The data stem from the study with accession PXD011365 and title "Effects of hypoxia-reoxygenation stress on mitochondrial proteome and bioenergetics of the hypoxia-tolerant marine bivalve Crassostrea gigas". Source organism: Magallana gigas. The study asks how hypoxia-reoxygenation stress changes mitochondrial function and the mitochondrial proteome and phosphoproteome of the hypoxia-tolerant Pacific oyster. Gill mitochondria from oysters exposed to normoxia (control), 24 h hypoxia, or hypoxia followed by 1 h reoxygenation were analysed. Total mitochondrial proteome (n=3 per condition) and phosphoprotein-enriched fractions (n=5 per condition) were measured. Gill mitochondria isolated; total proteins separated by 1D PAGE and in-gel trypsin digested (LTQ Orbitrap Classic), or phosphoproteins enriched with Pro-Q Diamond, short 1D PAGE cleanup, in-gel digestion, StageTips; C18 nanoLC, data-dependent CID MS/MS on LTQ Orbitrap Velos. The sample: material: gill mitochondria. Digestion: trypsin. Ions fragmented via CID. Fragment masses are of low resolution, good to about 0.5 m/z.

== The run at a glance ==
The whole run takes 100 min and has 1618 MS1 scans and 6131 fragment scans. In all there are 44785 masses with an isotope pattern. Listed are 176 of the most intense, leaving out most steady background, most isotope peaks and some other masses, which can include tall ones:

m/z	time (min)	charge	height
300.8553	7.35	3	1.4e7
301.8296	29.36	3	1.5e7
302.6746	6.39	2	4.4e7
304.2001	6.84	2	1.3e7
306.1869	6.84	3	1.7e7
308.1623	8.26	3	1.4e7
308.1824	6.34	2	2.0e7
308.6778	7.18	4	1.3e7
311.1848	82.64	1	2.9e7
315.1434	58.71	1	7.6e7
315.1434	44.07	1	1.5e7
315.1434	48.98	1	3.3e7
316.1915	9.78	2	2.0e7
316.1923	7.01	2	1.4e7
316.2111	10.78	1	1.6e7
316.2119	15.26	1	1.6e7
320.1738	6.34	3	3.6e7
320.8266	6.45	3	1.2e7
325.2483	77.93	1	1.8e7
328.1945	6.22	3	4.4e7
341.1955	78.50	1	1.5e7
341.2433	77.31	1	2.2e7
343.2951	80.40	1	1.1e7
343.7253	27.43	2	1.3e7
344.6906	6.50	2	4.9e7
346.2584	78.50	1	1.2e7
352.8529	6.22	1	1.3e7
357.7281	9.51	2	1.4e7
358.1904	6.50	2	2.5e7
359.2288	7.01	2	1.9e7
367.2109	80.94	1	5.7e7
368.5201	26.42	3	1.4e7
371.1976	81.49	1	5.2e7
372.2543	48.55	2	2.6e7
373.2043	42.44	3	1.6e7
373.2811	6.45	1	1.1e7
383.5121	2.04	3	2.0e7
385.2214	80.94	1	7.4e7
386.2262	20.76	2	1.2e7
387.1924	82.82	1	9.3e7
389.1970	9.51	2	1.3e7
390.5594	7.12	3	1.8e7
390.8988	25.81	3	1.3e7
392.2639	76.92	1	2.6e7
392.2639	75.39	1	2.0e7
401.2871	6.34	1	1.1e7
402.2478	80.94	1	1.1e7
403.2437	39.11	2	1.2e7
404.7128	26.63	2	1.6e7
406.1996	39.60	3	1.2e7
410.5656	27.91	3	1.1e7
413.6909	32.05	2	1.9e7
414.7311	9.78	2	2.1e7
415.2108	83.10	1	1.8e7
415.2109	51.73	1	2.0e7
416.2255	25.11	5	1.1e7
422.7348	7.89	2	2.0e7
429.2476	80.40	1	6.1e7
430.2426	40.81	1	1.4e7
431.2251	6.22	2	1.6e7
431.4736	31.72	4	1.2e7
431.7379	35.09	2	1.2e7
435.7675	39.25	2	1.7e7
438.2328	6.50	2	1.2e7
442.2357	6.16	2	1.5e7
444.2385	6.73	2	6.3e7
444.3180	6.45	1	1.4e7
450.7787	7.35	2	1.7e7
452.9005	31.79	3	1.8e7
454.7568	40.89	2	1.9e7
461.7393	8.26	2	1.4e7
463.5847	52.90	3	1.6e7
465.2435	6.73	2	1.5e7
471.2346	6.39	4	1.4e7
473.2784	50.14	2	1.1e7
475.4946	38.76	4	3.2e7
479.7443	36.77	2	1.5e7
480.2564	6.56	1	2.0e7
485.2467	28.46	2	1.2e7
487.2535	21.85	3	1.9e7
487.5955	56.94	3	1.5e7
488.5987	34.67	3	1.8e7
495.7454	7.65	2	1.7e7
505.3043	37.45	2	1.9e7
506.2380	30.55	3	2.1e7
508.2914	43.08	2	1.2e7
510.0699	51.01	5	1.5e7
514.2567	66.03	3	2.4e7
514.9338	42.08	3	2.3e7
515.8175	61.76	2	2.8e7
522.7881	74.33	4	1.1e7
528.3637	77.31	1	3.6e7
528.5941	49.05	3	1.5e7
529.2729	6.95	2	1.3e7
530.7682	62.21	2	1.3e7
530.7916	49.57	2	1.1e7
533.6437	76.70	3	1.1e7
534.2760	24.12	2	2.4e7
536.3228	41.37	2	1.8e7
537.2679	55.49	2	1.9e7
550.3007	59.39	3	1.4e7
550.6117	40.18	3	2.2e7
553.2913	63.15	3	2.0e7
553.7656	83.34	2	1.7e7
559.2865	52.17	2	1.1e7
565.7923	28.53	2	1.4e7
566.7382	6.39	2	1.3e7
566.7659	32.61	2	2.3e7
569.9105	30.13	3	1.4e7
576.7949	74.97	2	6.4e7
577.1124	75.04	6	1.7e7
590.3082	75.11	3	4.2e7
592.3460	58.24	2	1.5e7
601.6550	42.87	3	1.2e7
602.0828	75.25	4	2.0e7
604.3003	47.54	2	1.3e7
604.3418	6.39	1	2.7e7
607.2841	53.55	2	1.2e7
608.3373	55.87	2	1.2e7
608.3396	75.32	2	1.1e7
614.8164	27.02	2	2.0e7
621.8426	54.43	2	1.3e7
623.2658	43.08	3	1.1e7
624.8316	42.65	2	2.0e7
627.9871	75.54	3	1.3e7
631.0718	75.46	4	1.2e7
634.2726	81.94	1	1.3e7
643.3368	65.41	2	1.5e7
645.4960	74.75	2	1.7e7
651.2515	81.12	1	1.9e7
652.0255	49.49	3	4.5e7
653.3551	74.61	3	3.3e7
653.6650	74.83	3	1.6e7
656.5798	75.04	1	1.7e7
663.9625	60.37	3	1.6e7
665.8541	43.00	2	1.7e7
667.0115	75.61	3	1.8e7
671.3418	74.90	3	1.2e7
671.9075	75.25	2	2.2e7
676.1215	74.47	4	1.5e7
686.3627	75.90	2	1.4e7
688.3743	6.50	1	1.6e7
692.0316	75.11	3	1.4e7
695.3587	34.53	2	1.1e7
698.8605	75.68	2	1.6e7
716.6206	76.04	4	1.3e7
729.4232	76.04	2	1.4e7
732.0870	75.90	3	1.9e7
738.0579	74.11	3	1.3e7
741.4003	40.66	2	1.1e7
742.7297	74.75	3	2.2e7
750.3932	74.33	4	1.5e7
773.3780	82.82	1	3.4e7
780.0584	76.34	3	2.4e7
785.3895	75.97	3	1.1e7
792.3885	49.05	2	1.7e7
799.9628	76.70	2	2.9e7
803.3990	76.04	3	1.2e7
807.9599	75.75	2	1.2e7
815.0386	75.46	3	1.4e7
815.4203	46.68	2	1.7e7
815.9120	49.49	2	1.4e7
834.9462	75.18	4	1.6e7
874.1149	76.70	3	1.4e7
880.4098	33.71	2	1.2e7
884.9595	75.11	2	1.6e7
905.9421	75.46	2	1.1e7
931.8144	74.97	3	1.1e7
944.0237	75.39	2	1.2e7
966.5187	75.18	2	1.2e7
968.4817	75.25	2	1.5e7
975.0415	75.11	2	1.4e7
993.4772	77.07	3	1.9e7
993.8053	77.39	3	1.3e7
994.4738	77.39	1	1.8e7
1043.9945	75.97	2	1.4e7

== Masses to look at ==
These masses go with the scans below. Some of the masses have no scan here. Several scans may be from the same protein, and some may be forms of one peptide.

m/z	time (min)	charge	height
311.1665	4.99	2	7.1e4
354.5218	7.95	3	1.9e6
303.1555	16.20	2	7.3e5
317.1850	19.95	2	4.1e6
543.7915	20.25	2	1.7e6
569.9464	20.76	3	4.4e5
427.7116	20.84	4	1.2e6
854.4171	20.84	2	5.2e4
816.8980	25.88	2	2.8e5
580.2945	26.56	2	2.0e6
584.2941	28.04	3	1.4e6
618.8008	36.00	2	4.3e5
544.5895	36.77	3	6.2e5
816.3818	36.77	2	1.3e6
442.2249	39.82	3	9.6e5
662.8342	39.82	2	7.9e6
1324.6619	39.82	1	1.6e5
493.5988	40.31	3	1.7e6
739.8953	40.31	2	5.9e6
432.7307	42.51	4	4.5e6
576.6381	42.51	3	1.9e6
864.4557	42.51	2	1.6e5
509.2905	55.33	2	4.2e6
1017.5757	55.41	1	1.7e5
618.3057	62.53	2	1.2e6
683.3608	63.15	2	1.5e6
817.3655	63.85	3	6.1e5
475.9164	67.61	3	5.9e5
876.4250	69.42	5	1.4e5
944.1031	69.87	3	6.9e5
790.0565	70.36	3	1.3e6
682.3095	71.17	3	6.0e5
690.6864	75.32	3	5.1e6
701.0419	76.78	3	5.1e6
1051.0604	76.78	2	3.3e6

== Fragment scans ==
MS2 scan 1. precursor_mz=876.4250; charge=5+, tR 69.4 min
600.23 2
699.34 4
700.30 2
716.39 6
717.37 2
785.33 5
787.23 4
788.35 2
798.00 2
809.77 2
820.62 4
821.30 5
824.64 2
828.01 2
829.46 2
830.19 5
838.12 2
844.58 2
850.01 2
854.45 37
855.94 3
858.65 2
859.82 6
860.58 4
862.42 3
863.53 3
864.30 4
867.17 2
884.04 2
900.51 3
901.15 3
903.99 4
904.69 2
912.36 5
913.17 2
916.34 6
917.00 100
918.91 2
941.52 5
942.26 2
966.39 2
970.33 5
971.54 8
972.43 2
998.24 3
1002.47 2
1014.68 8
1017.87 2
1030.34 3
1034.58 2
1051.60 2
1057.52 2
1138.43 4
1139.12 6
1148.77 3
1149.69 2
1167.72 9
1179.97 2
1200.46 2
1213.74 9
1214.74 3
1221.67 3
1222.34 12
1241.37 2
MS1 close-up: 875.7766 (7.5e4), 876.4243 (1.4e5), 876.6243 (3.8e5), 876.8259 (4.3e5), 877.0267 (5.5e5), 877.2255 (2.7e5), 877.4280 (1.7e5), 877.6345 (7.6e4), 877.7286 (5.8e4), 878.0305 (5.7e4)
Leading candidate: unassigned

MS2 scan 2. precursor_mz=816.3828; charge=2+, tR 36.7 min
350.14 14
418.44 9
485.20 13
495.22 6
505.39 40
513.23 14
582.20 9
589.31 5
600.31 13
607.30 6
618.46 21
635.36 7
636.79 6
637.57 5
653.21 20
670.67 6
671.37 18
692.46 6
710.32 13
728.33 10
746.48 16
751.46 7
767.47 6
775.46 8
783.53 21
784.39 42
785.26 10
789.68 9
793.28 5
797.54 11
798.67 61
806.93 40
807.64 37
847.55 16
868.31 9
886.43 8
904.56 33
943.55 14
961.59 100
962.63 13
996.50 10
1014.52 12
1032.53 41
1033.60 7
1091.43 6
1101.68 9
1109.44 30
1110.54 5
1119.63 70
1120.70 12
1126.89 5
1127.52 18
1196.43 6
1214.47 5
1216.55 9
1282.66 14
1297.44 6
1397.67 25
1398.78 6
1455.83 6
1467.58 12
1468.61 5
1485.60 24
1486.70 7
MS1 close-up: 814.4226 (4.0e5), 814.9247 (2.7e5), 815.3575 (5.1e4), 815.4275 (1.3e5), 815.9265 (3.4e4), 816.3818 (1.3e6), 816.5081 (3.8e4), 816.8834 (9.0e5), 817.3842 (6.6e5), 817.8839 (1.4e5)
Leading candidate: SM(+15.99)DYSAGGTQISTGIK
Estimated confidence: 0.99
Not ruled out: none close
Source protein: Fibropellin-1 (A0A8W8MEQ3, Magallana gigas)
Peak identities: y(4) 418.44, y(5) +S 505.39, y(6) +I 618.46, y(7) +Q 746.48, y(8) +T 847.55, y(9) +G 904.56, y(10) +G 961.59, y(11) +A 1032.53, y(12) +S 1119.63, y(13) +Y 1282.66, y(14) +D 1397.67, b(3) +SM(+15.99)D 350.14, b(4) +Y 513.23, b(5) +S 600.31, b(6) +A 671.37, b(7) +G 728.33, b(9) +GT 886.43, b(10) +Q 1014.52, b(11) +I 1127.52, b(12) +S 1214.47, b(15) +TGI 1485.60, y(10)-H2O 943.55, y(12)-H2O 1101.68, b(4)-H2O 495.22, b(5)-H2O 582.20, b(6)-H2O 653.21, b(7)-H2O 710.32, b(9)-H2O 868.31, b(10)-H2O 996.50, b(11)-H2O 1109.44, b(12)-H2O 1196.43, b(13)-H2O 1297.44, a(4) 485.20, prec-H2O^2+ 806.93, y(10) iso1 962.63, y(11) iso1 1033.60, y(12) iso1 1120.70, y(14) iso1 1398.78, b(15) iso1 1486.70

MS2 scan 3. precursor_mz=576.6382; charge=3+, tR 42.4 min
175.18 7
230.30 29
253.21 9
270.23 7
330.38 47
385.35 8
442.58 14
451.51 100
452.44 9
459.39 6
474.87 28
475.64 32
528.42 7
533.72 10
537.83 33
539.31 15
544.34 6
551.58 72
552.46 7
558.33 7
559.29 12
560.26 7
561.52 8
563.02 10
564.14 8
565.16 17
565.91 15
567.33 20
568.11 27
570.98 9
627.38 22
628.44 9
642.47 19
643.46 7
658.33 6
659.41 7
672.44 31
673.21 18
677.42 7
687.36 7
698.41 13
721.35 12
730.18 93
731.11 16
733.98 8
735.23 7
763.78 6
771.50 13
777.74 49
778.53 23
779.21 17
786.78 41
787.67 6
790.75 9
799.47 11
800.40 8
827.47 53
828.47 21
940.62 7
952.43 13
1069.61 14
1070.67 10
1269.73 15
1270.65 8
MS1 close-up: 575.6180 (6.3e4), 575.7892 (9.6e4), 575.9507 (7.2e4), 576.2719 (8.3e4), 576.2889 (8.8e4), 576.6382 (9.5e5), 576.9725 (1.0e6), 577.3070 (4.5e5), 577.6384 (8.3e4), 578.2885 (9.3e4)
Leading candidate: IRDLEAELEAEQRR
Estimated confidence: 0.99
Not ruled out: none close
Source protein: Paramyosin (A0A8W8KVL6, Magallana gigas)
Peak identities: y(1) +R 175.18, y(3) +QR 459.39, y(3)^2+ 230.30, y(5) +AE 659.41, y(5)^2+ 330.38, y(7)^2+ +LE 451.51, y(9)^2+ +AE 551.58, y(11)^2+ +LE 672.44, y(12)^2+ +D 730.18, y(13)^3+ +R 539.31, b(2) +IR 270.23, b(3) +D 385.35, b(5) +LE 627.38, b(6) +A 698.41, b(7) +E 827.47, b(8) +L 940.62, b(9) +E 1069.61, b(11) +AE 1269.73, b(13)^2+ +QR 777.74, y(6)-NH3 771.50, b(2)-NH3 253.21, b(5) iso1 628.44, b(7) iso1 828.47, b(9) iso1 1070.67, b(11) iso1 1270.65

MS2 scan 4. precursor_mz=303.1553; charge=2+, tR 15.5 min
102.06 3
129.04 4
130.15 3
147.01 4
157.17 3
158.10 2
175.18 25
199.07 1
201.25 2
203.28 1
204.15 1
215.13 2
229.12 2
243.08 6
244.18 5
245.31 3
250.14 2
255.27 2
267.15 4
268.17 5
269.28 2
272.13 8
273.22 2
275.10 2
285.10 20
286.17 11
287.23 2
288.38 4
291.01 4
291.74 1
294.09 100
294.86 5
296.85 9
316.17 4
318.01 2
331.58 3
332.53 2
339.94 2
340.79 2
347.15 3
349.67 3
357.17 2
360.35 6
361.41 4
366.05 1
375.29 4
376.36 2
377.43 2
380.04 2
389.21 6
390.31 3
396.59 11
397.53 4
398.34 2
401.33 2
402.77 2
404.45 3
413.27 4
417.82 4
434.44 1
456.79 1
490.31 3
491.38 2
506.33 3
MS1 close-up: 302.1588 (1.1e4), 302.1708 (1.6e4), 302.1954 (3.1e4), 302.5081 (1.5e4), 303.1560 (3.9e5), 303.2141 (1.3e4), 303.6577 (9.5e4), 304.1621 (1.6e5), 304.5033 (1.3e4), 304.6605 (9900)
Leading candidate: no confident match

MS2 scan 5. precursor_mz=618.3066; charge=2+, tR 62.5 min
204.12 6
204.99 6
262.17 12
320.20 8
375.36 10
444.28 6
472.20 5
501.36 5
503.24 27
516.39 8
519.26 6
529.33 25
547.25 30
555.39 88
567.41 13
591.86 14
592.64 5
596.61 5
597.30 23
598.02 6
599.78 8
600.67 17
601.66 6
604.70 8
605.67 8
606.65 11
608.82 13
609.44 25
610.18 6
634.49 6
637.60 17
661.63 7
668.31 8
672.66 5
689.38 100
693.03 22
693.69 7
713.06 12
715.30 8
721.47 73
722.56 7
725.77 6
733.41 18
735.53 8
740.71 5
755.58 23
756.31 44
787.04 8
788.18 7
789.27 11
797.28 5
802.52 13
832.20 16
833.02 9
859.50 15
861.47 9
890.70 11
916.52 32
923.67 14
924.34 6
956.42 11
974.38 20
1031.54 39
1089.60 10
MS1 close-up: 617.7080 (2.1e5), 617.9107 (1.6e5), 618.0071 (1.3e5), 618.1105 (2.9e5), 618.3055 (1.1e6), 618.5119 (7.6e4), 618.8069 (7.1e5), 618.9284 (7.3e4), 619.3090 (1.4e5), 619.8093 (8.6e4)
Leading candidate: GFDGGIWQIDK
Estimated confidence: 0.99
Not ruled out: none close
Source protein: Fibropellin-1 (A0A8W8MEQ3, Magallana gigas)
Peak identities: y(2) +DK 262.17, y(3) +I 375.36, y(4) +Q 503.24, y(5) +W 689.38, y(6) +I 802.52, y(7) +G 859.50, y(8) +G 916.52, y(9) +D 1031.54, y(9)^2+ 516.39, b(2) +GF 204.99, b(3) +D 320.20, b(6) +GGI 547.25, b(7) +W 733.41, b(8) +Q 861.47, b(9) +I 974.38, b(10) +D 1089.60, b(6)-H2O 529.33, b(7)-H2O 715.30, b(9)-H2O 956.42, a(6) 519.26, prec-H2O^2+ 609.44

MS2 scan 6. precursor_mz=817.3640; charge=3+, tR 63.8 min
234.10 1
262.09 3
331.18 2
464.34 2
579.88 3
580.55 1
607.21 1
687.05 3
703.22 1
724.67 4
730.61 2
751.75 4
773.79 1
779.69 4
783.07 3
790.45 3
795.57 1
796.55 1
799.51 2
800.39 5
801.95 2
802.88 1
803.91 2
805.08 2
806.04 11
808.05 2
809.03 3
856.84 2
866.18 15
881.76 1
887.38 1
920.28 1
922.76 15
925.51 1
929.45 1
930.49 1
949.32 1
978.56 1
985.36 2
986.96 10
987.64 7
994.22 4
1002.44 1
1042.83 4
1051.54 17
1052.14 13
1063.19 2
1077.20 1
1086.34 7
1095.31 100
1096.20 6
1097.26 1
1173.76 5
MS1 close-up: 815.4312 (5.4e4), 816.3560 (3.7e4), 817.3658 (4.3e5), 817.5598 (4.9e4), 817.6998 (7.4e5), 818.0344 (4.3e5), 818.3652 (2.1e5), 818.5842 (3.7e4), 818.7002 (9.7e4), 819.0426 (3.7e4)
Leading candidate: NFSEEINDETLRDM(+15.99)FEPYGK
Estimated confidence: 0.99
Not ruled out: none close
Source protein: Polyadenylate-binding protein (CGI_10021647, K1RJH5, Magallana gigas)
Peak identities: y(4) 464.34, y(9)^2+ 579.88, y(11)^2+ +TL 687.05, y(12)^2+ +E 751.75, y(13)^2+ +D 809.03, y(14)^2+ +N 866.18, y(15)^2+ +I 922.76, y(16)^2+ +E 986.96, y(17)^2+ +E 1051.54, y(18)^2+ +S 1095.31, y(19)^3+ +F 779.69, b(2) +NF 262.09, b(16)^2+ 994.22, y(14)-H2O^2+ 856.84, b(3)-H2O 331.18

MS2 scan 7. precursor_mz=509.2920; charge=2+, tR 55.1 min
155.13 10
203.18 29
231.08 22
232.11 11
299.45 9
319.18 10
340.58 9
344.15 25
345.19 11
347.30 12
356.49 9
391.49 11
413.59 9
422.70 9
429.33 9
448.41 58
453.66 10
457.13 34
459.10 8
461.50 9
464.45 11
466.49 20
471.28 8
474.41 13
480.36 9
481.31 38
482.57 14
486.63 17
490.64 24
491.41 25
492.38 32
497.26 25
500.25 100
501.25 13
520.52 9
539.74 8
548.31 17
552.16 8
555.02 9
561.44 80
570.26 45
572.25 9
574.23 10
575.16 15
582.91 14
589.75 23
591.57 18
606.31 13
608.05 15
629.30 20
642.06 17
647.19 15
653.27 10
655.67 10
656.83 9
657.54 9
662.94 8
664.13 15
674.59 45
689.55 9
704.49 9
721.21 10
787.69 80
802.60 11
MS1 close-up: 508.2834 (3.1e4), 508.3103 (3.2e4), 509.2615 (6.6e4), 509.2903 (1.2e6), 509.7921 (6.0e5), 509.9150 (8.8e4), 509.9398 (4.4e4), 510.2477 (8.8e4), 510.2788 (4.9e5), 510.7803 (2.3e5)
Leading candidate: VMLLLTDGR
Estimated confidence: 0.99
Not ruled out: none close
Source protein: a variant or close relative of Fibropellin-1 (A0A8W8MEQ3, Magallana gigas)
Peak identities: y(3) +DGR 347.30, y(4) +T 448.41, y(5) +L 561.44, y(6) +L 674.59, y(7) +L 787.69, b(2) +VM 231.08, b(3) +L 344.15, b(4) +L 457.13, b(5) +L 570.26, a(2) 203.18, prec-H2O^2+ 500.25

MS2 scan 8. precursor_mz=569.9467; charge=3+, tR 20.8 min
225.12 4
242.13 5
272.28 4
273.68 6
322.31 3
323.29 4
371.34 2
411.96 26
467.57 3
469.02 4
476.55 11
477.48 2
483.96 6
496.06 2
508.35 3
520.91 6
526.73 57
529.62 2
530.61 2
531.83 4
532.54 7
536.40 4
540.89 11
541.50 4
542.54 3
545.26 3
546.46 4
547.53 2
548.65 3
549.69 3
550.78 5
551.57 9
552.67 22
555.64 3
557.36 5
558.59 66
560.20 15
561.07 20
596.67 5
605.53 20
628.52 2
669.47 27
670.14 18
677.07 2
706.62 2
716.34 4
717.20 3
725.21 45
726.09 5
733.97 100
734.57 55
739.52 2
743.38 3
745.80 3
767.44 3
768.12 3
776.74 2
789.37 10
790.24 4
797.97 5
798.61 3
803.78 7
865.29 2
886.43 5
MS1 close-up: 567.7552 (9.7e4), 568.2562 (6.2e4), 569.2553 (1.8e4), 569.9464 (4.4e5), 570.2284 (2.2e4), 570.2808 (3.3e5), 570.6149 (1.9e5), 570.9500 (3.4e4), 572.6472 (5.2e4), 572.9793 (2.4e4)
Leading candidate: LQEKEEEFENTRR
Estimated confidence: 0.99
Not ruled out: none close
Source protein: Paramyosin (A0A8W8M4N2, Magallana gigas)
Peak identities: y(4) 546.46, y(6)^2+ +FE 411.96, y(7)^2+ +E 476.55, y(8)^2+ +E 540.89, y(9)^2+ +E 605.53, y(10)^2+ +K 669.47, y(11)^2+ +E 733.97, y(12)^2+ +Q 797.97, b(2) +LQ 242.13, b(3) +E 371.34, b(7) 886.43

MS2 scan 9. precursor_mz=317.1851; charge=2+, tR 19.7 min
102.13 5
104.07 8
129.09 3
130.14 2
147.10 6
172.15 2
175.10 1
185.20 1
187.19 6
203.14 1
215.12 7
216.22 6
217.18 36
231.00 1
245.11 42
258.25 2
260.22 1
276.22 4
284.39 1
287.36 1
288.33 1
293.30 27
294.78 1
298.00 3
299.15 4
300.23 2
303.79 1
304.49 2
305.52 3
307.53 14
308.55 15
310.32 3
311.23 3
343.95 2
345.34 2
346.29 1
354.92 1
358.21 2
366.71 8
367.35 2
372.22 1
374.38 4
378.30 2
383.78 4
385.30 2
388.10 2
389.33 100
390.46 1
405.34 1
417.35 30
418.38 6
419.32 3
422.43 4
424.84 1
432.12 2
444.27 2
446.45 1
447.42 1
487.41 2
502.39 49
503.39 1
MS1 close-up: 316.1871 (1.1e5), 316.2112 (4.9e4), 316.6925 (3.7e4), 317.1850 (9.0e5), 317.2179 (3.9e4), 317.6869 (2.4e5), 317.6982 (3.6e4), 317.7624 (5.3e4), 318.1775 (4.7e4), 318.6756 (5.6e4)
Leading candidate: no peptide assigned

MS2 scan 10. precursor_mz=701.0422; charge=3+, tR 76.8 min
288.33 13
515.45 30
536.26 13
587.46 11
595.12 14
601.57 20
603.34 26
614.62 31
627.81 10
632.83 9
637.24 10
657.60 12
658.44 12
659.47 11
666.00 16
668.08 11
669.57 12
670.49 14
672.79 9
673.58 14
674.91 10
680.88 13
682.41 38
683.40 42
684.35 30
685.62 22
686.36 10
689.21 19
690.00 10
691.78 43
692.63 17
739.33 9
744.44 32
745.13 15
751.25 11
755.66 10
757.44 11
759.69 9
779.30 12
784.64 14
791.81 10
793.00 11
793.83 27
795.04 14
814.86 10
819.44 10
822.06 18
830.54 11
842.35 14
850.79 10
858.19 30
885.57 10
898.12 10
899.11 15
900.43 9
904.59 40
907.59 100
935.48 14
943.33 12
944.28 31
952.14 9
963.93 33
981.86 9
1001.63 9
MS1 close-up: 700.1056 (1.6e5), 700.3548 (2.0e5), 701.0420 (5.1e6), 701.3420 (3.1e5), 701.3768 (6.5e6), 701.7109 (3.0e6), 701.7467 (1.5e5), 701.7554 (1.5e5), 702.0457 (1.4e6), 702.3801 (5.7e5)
Leading candidate: TIENEASGSTVVEAVVNLLR
Estimated confidence: 0.90
Not ruled out: none close
Source protein: Fibropellin-1 (A0A8W8MEQ3, Magallana gigas)
Peak identities: y(2) +LR 288.33, y(4) +NL 515.45, y(5) +V 614.62, y(7) +AV 784.64, y(18)^2+ 944.28, b(5) 587.46, b(6) +A 658.44, b(12)^2+ 595.12, b(15)^2+ +EAV 744.44, b(18)^2+ +VNL 907.59, b(19)^2+ +L 963.93

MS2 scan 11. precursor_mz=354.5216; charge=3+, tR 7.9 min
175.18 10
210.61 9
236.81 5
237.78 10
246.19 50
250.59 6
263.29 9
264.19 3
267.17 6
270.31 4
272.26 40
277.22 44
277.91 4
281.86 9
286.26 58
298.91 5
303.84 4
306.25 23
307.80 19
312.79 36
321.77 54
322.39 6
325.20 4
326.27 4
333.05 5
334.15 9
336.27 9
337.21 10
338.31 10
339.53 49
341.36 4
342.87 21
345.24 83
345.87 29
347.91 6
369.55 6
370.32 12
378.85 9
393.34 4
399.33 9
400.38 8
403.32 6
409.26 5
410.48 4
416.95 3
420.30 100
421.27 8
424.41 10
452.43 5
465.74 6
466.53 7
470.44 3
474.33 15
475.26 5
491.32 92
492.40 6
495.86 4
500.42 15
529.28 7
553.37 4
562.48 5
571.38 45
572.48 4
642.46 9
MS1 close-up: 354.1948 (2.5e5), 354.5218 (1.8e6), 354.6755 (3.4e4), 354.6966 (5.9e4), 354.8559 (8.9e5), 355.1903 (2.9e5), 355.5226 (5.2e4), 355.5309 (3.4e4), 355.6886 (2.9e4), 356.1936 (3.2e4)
Leading candidate: LRETAANMR
Estimated confidence: 0.99
Not ruled out: none close
Source protein: Paramyosin (A0A8W8KVL6, Magallana gigas)
Peak identities: y(1) +R 175.18, y(2) +M 306.25, y(3) +N 420.30, y(4) +A 491.32, y(4)^2+ 246.19, y(5)^2+ +A 281.86, b(2) +LR 270.31, b(3) +E 399.33, b(4) +T 500.42, b(5) +A 571.38, b(5)^2+ 286.26, b(6) +A 642.46, b(6)^2+ 321.77, b(7)^2+ +N 378.85, b(5)-H2O 553.37, b(5)-H2O^2+ 277.22, b(6)-H2O^2+ 312.79, y(3) iso1 421.27, y(4) iso1 492.40, b(5) iso1 572.48

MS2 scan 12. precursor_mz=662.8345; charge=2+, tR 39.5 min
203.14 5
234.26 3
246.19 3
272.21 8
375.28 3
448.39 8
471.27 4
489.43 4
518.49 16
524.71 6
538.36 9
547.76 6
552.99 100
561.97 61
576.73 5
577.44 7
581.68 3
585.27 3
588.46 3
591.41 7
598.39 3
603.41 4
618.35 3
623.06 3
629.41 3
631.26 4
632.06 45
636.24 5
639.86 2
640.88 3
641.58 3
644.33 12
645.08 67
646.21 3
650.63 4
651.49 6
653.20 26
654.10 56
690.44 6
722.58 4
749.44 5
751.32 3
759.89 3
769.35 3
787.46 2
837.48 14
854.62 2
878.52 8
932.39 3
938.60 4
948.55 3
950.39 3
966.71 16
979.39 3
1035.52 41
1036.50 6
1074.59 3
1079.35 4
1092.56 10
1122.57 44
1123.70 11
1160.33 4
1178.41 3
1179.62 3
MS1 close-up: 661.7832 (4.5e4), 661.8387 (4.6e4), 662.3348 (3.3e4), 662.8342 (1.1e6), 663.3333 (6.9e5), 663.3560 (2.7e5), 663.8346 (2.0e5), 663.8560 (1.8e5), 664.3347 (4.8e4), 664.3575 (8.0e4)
Leading candidate: TTSPSEALYEVK
Estimated confidence: 0.99
Not ruled out: none close
Source protein: Fibropellin-1 (A0A8W8MEQ3, Magallana gigas)
Peak identities: y(2) +VK 246.19, y(3) +E 375.28, y(4) +Y 538.36, y(5) +L 651.49, y(6) +A 722.58, y(8) +SE 938.60, y(9) +P 1035.52, y(9)^2+ 518.49, y(10) +S 1122.57, y(10)^2+ 561.97, b(2) +TT 203.14, b(8) 787.46, b(9) +Y 950.39, y(10)-H2O^2+ 552.99, b(3)-H2O 272.21, b(6)-H2O 585.27, b(8)-H2O 769.35, b(9)-H2O 932.39, prec-H2O^2+ 654.10, y(9) iso1 1036.50, y(10) iso1 1123.70

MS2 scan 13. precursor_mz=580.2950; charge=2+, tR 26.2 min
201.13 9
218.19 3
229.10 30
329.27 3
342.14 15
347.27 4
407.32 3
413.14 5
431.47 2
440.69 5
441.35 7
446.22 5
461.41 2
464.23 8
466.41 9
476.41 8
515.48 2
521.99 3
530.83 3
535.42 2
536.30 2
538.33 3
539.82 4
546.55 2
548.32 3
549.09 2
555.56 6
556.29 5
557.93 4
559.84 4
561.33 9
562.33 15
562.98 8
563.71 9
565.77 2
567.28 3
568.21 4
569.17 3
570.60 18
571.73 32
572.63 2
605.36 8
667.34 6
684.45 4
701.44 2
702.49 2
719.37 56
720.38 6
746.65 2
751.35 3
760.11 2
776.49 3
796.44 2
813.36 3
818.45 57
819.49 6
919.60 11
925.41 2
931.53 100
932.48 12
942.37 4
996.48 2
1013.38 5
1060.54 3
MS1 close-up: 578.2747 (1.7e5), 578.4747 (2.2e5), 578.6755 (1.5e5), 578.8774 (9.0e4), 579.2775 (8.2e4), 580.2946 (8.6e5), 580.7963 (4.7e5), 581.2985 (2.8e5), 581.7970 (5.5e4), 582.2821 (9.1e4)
Leading candidate: VEIVNEEEAK
Estimated confidence: 0.99
Not ruled out: none close
Source protein: Fibropellin-1 (A0A8W8MEQ3, Magallana gigas)
Peak identities: y(2) +AK 218.19, y(3) +E 347.27, y(4) +E 476.41, y(5) +E 605.36, y(6) +N 719.37, y(7) +V 818.45, y(8) +I 931.53, y(8)^2+ 466.41, y(9) +E 1060.54, y(9)^2+ 530.83, b(2) +VE 229.10, b(3) +I 342.14, b(4) +V 441.35, b(6) +NE 684.45, b(7) +E 813.36, b(8) +E 942.37, y(3)-H2O 329.27, y(6)-H2O 701.44, b(5)-NH3 538.33, b(6)-NH3 667.34, b(7)-NH3 796.44, b(9)-NH3 996.48, a(2) or y(2)-NH3 201.13, prec-H2O^2+ 571.73, y(6) iso1 720.38, y(7) iso1 819.49, y(8) iso1 932.48

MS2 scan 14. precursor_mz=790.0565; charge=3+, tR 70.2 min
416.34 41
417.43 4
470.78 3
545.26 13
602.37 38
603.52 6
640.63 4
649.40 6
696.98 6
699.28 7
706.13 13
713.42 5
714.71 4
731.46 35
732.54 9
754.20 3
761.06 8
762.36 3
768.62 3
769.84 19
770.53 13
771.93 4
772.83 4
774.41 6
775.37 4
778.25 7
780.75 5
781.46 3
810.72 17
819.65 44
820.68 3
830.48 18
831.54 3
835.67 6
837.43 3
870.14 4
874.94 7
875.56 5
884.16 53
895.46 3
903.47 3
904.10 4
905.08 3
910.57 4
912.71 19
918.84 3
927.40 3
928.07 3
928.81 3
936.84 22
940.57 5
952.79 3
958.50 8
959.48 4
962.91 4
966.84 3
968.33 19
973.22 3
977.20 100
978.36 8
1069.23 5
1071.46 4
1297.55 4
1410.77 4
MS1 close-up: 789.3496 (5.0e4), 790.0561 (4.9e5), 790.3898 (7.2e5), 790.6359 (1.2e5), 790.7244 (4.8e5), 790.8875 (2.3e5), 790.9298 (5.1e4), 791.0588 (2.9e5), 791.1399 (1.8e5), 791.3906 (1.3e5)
Leading candidate: FADDHLPGSPFLLQVEGEPSGR
Estimated confidence: 0.90
Not ruled out: none close
Source protein: Filamin-A (A0A8W8J418, Magallana gigas)
Peak identities: y(4) 416.34, y(5) +E 545.26, y(6) +G 602.37, y(7) +E 731.46, y(8) +V 830.48, y(9) +Q 958.50, y(16)^2+ 835.67, b(6) 699.28, b(12)^2+ 649.40, b(13) +L 1410.77, b(14)^2+ +Q 769.84, b(15)^2+ +V 819.65, b(16)^2+ +E 884.16, b(17)^2+ +G 912.71, b(18)^2+ +E 977.20, b(20)^2+ +PS 1069.23, y(7)-H2O 713.42, b(15)-H2O^2+ 810.72, b(18)-H2O^2+ 968.33, b(13)^2+ or y(13)-H2O^2+ 706.13, y(4) iso1 417.43, y(6) iso1 603.52, y(7) iso1 732.54, y(8) iso1 831.54, y(9) iso1 959.48

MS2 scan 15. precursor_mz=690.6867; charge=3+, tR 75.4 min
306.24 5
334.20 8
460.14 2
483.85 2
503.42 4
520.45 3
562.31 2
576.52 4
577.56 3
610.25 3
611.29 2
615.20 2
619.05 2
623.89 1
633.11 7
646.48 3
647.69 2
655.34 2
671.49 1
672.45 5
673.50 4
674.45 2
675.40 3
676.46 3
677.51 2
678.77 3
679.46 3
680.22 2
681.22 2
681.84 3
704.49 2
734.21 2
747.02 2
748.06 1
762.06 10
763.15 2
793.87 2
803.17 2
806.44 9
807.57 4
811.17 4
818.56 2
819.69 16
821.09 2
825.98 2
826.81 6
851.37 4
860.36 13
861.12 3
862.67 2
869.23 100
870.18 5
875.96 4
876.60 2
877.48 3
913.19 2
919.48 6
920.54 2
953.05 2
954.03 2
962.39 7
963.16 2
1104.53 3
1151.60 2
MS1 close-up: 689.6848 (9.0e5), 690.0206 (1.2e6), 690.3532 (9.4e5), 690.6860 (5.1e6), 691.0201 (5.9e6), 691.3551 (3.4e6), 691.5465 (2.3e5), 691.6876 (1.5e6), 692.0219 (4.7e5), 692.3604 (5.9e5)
Leading candidate: FWVDRFN(+0.98)GQLNDFLAVK
Estimated confidence: 0.98
Not ruled out: none close
Source protein: Fibropellin-1 (A0A8W8MEQ3, Magallana gigas)
Peak identities: y(7) 806.44, y(8) +L 919.48, y(8)^2+ 460.14, y(10) +GQ 1104.53, y(11)^2+ +N(+0.98) 610.25, y(13)^2+ +RF 762.06, y(14)^2+ +D 819.69, y(15)^2+ +V 869.23, b(2) +FW 334.20, b(6) 851.37, b(13)^2+ 821.09, b(14)^2+ +L 877.48, y(15)-NH3^2+ or y(15)-H2O^2+ 860.36, y(7) iso1 807.57, y(8) iso1 920.54

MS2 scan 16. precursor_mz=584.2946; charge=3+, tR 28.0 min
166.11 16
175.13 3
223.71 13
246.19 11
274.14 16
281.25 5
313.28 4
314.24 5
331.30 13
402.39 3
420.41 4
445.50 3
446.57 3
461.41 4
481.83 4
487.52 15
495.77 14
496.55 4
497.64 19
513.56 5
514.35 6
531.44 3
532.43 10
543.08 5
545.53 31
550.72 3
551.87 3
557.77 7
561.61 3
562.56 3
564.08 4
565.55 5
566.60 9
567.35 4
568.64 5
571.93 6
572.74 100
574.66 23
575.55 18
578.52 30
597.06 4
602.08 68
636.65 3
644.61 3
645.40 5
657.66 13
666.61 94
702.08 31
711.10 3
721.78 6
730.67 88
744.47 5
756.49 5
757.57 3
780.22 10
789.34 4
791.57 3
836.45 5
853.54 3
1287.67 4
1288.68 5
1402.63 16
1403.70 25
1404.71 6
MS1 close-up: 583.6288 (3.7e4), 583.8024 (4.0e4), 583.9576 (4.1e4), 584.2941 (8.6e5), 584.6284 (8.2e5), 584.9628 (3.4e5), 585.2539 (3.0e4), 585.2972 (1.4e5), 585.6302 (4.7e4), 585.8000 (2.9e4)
Leading candidate: QYKEIVTQAEDDRR
Estimated confidence: 0.99
Not ruled out: none close
Source protein: Paramyosin (A0A8W8KVL6, Magallana gigas)
Peak identities: y(1) +R 175.13, y(2) +R 331.30, y(2)^2+ 166.11, y(3)^2+ +D 223.71, y(4)^2+ +D 281.25, y(7)^2+ +QAE 445.50, y(9)^2+ +VT 545.53, y(10)^2+ +I 602.08, y(11)^2+ +E 666.61, y(12)^2+ +K 730.67, b(3) +QYK 420.41, b(12)^2+ 711.10, y(2)-H2O 313.28, y(2)-NH3 314.24, b(2)-H2O 274.14, b(4)-NH3 532.43, b(5)-NH3 645.40, b(11)-H2O 1287.67, b(12)-H2O 1402.63, b(12)-NH3 1403.70, b(12)-H2O^2+ 702.08, y(8)^2+ or b(8)^2+ 495.77, y(11)-H2O^2+ or y(11)-NH3^2+ 657.66, b(13)-H2O^2+ or b(13)-NH3^2+ 780.22, prec-H2O^3+ 578.52, b(12)-NH3 iso1 1404.71

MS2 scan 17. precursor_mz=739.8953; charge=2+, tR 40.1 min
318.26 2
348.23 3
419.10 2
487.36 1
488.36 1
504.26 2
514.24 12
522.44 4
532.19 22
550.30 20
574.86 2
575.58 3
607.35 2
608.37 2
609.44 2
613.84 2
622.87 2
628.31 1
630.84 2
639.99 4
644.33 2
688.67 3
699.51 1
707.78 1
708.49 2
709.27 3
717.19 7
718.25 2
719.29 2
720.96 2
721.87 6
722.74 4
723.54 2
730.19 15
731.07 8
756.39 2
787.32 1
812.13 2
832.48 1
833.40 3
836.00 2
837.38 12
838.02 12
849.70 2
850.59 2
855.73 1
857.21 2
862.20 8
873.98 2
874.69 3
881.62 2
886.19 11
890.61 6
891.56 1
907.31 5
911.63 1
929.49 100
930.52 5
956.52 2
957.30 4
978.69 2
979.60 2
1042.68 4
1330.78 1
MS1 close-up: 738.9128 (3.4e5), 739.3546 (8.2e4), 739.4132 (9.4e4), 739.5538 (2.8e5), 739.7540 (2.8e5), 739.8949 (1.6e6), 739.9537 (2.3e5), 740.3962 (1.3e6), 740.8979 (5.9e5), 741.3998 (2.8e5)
Leading candidate: YATTIPTSINAQAK
Estimated confidence: 0.90
Not ruled out: none close
Source protein: Fibropellin-1 (A0A8W8MEQ3, Magallana gigas)
Peak identities: y(6) 644.33, y(9) +PTS 929.49, y(10) +I 1042.68, b(5) 550.30, y(5)-NH3 514.24, b(5)-H2O 532.19

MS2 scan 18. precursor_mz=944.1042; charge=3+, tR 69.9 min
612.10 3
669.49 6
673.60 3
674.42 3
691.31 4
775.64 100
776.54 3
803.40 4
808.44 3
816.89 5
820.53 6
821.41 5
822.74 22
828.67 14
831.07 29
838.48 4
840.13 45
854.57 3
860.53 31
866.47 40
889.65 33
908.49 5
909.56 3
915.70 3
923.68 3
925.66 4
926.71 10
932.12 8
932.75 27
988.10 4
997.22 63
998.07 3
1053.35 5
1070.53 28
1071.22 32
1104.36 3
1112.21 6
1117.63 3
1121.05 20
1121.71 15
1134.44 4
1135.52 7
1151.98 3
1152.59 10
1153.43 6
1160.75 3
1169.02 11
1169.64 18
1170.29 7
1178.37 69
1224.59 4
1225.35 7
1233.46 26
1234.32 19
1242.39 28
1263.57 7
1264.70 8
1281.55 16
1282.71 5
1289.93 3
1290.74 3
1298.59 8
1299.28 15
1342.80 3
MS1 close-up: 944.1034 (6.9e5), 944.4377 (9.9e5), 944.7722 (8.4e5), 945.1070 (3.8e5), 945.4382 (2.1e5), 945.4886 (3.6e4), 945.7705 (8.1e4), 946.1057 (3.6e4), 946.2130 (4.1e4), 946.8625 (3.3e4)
Leading candidate: SFIQNTFSQVEPDDYNHALNEFSK
Estimated confidence: 0.99
Not ruled out: none close
Source protein: BRO1 domain-containing protein (A0A8W8NPV7, Magallana gigas)
Peak identities: y(7) 808.44, y(13)^2+ 775.64, y(14)^2+ +E 840.13, y(15)^2+ +V 889.65, y(17)^2+ +SQ 997.22, y(18)^2+ +F 1070.53, y(19)^2+ +T 1121.05, y(20)^2+ +N 1178.37, y(21)^2+ +Q 1242.39, y(21)^3+ 828.67, y(22)^2+ +I 1298.59, y(22)^3+ 866.47, b(6) 691.31, b(7) +F 838.48, b(10) +SQV 1152.59, b(11) +E 1281.55, b(22)^2+ 1299.28, b(23)^2+ +S 1342.80, y(14)-H2O^2+ 831.07, y(20)-H2O^2+ 1169.02, b(10)-NH3 1135.52, b(11)-H2O 1263.57, b(10) iso1 1153.43, b(11) iso1 1282.71

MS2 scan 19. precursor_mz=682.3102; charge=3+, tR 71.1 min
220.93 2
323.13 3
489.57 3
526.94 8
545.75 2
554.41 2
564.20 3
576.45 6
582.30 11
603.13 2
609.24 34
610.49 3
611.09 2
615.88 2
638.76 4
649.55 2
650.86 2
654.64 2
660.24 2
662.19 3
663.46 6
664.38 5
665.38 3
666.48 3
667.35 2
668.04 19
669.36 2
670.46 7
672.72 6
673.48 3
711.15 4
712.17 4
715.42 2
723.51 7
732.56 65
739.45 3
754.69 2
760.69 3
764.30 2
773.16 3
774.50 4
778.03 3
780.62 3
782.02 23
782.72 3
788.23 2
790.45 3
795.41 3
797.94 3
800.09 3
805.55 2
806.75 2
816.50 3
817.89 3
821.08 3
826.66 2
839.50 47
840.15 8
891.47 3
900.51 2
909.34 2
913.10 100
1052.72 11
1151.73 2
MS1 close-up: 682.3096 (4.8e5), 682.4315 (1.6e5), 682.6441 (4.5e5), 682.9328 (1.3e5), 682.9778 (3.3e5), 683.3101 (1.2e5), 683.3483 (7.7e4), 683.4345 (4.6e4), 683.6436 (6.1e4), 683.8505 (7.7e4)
Leading candidate: GYFDVEDEIDEMKVEAR
Estimated confidence: 0.99
Not ruled out: none close
Source protein: Solute carrier family 2, facilitated glucose transporter member 1 (CGI_10027842, K1QTP5, Magallana gigas)
Peak identities: y(9)^2+ 545.75, y(10)^2+ +E 610.49, y(11)^2+ +D 668.04, y(12)^2+ +E 732.56, y(13)^2+ +V 782.02, y(14)^2+ +D 839.50, y(15)^2+ +F 913.10, y(15)^3+ 609.24, b(5) 582.30, b(6) +E 711.15, b(15)^2+ 900.51, y(6)-H2O 715.42, b(5)-H2O 564.20

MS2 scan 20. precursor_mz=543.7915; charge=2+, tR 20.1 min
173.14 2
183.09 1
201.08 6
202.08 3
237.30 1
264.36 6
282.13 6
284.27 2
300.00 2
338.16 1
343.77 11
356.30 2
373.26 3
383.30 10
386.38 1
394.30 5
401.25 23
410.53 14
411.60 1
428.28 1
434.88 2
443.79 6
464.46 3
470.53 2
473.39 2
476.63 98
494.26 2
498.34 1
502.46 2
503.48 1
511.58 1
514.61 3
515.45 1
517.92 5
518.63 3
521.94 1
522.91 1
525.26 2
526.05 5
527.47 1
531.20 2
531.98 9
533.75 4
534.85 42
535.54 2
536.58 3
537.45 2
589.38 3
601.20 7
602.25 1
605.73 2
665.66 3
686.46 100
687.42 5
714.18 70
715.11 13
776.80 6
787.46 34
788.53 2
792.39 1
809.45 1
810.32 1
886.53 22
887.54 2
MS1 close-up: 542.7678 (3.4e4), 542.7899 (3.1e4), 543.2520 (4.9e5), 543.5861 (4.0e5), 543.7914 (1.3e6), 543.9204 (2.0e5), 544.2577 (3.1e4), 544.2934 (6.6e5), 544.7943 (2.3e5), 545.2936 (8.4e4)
Leading candidate: unassigned

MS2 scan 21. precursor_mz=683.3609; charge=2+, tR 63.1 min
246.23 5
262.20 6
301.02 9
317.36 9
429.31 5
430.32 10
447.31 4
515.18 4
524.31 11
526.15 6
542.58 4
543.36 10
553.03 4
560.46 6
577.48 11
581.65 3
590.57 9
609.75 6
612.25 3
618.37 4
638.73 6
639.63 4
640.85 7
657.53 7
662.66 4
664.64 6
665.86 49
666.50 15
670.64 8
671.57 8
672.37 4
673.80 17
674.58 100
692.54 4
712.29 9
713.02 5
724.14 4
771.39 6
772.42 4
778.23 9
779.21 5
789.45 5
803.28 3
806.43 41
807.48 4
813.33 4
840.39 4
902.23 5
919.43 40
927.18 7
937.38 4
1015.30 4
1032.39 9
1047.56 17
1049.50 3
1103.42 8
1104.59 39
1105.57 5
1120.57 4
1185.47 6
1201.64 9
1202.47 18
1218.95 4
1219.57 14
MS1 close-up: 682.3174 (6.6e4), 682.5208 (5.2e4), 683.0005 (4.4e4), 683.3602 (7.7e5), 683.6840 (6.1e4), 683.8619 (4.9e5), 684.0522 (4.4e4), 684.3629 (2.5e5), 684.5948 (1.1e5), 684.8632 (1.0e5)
Compared with scan 15, this peptide measures about 704.33 Da lighter. Shared peaks include scan 15's y(7), y(8) and y(10).
Leading candidate: FNGQLNDFLAVK
Estimated confidence: 0.99
Not ruled out: none close
Source protein: Fibropellin-1 (A0A8W8MEQ3, Magallana gigas)
Peak identities: y(2) +VK 246.23, y(3) +A 317.36, y(4) +L 430.32, y(5) +F 577.48, y(6) +D 692.54, y(7) +N 806.43, y(8) +L 919.43, y(9) +Q 1047.56, y(9)^2+ 524.31, y(10) +G 1104.59, b(2) +FN 262.20, b(4) +GQ 447.31, b(9) 1049.50, b(10) +A 1120.57, b(11) +V 1219.57, b(3)-H2O 301.02, b(4)-H2O 429.31, b(5)-NH3 543.36, b(7)-H2O 771.39, b(9)-NH3 1032.39, b(10)-NH3 1103.42, b(11)-H2O or y(11)-NH3 1201.64, prec-H2O^2+ 674.58, y(7) iso1 807.48, y(10) iso1 1105.57

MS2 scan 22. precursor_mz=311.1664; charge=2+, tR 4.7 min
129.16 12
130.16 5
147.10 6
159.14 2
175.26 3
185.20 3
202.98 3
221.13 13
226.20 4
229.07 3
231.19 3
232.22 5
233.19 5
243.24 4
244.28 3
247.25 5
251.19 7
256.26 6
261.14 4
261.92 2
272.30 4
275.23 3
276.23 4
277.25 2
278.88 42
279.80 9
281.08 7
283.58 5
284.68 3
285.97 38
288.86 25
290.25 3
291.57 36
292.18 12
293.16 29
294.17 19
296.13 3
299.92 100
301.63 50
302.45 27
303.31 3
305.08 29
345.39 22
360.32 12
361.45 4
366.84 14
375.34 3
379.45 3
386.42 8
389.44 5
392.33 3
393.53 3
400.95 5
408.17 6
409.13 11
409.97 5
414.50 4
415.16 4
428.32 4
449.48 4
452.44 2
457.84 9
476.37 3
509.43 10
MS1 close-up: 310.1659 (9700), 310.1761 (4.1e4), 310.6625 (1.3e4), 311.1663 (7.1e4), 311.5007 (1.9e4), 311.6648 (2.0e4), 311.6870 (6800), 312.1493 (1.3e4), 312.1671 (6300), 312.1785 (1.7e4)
Leading candidate: no confident match

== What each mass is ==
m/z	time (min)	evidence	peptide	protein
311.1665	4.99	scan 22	unknown	-
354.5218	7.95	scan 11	LRETAANMR	Paramyosin (A0A8W8KVL6)
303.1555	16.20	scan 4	unknown	-
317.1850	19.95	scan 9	unknown	-
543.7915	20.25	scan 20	unknown	-
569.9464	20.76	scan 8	LQEKEEEFENTRR	Paramyosin (A0A8W8M4N2)
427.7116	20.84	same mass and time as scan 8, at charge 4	LQEKEEEFENTRR	Paramyosin (A0A8W8M4N2)
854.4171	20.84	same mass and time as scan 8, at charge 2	LQEKEEEFENTRR	Paramyosin (A0A8W8M4N2)
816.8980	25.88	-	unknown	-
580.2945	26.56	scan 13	VEIVNEEEAK	Fibropellin-1 (A0A8W8MEQ3)
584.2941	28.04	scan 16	QYKEIVTQAEDDRR	Paramyosin (A0A8W8KVL6)
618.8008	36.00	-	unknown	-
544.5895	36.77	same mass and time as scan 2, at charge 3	SM(+15.99)DYSAGGTQISTGIK	Fibropellin-1 (A0A8W8MEQ3)
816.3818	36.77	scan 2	SM(+15.99)DYSAGGTQISTGIK	Fibropellin-1 (A0A8W8MEQ3)
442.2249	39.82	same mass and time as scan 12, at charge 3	TTSPSEALYEVK	Fibropellin-1 (A0A8W8MEQ3)
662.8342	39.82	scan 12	TTSPSEALYEVK	Fibropellin-1 (A0A8W8MEQ3)
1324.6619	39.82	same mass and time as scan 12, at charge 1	TTSPSEALYEVK	Fibropellin-1 (A0A8W8MEQ3)
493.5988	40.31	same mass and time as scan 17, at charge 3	YATTIPTSINAQAK	Fibropellin-1 (A0A8W8MEQ3)
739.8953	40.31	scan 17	YATTIPTSINAQAK	Fibropellin-1 (A0A8W8MEQ3)
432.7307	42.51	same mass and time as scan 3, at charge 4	IRDLEAELEAEQRR	Paramyosin (A0A8W8KVL6)
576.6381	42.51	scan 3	IRDLEAELEAEQRR	Paramyosin (A0A8W8KVL6)
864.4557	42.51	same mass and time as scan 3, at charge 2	IRDLEAELEAEQRR	Paramyosin (A0A8W8KVL6)
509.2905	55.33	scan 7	VMLLLTDGR	a variant or close relative of Fibropellin-1 (A0A8W8MEQ3)
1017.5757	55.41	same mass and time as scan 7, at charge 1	VMLLLTDGR	a variant or close relative of Fibropellin-1 (A0A8W8MEQ3)
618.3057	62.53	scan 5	GFDGGIWQIDK	Fibropellin-1 (A0A8W8MEQ3)
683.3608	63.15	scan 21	FNGQLNDFLAVK	Fibropellin-1 (A0A8W8MEQ3)
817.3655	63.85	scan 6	NFSEEINDETLRDM(+15.99)FEPYGK	Polyadenylate-binding protein (K1RJH5)
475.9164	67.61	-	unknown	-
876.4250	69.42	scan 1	unknown	-
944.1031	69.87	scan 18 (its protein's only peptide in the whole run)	SFIQNTFSQVEPDDYNHALNEFSK	BRO1 domain-containing protein (A0A8W8NPV7) (rests on one peptide)
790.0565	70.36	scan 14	FADDHLPGSPFLLQVEGEPSGR	Filamin-A (A0A8W8J418)
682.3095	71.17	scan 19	GYFDVEDEIDEMKVEAR	Solute carrier family 2, facilitated glucose transporter member 1 (K1QTP5)
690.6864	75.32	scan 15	FWVDRFN(+0.98)GQLNDFLAVK	Fibropellin-1 (A0A8W8MEQ3)
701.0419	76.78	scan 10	TIENEASGSTVVEAVVNLLR	Fibropellin-1 (A0A8W8MEQ3)
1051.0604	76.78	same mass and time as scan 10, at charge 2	TIENEASGSTVVEAVVNLLR	Fibropellin-1 (A0A8W8MEQ3)

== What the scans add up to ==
- Scans 2, 5, 7, 10, 12, 13, 15, 17 and 21: 9 peptides of Fibropellin-1 (A0A8W8MEQ3, Magallana gigas) or of its close relatives.
- Scans 3, 11 and 16: 3 peptides of Paramyosin (A0A8W8KVL6, Magallana gigas). These scans cover residues 65-87 and 92-105 of its 184 residues.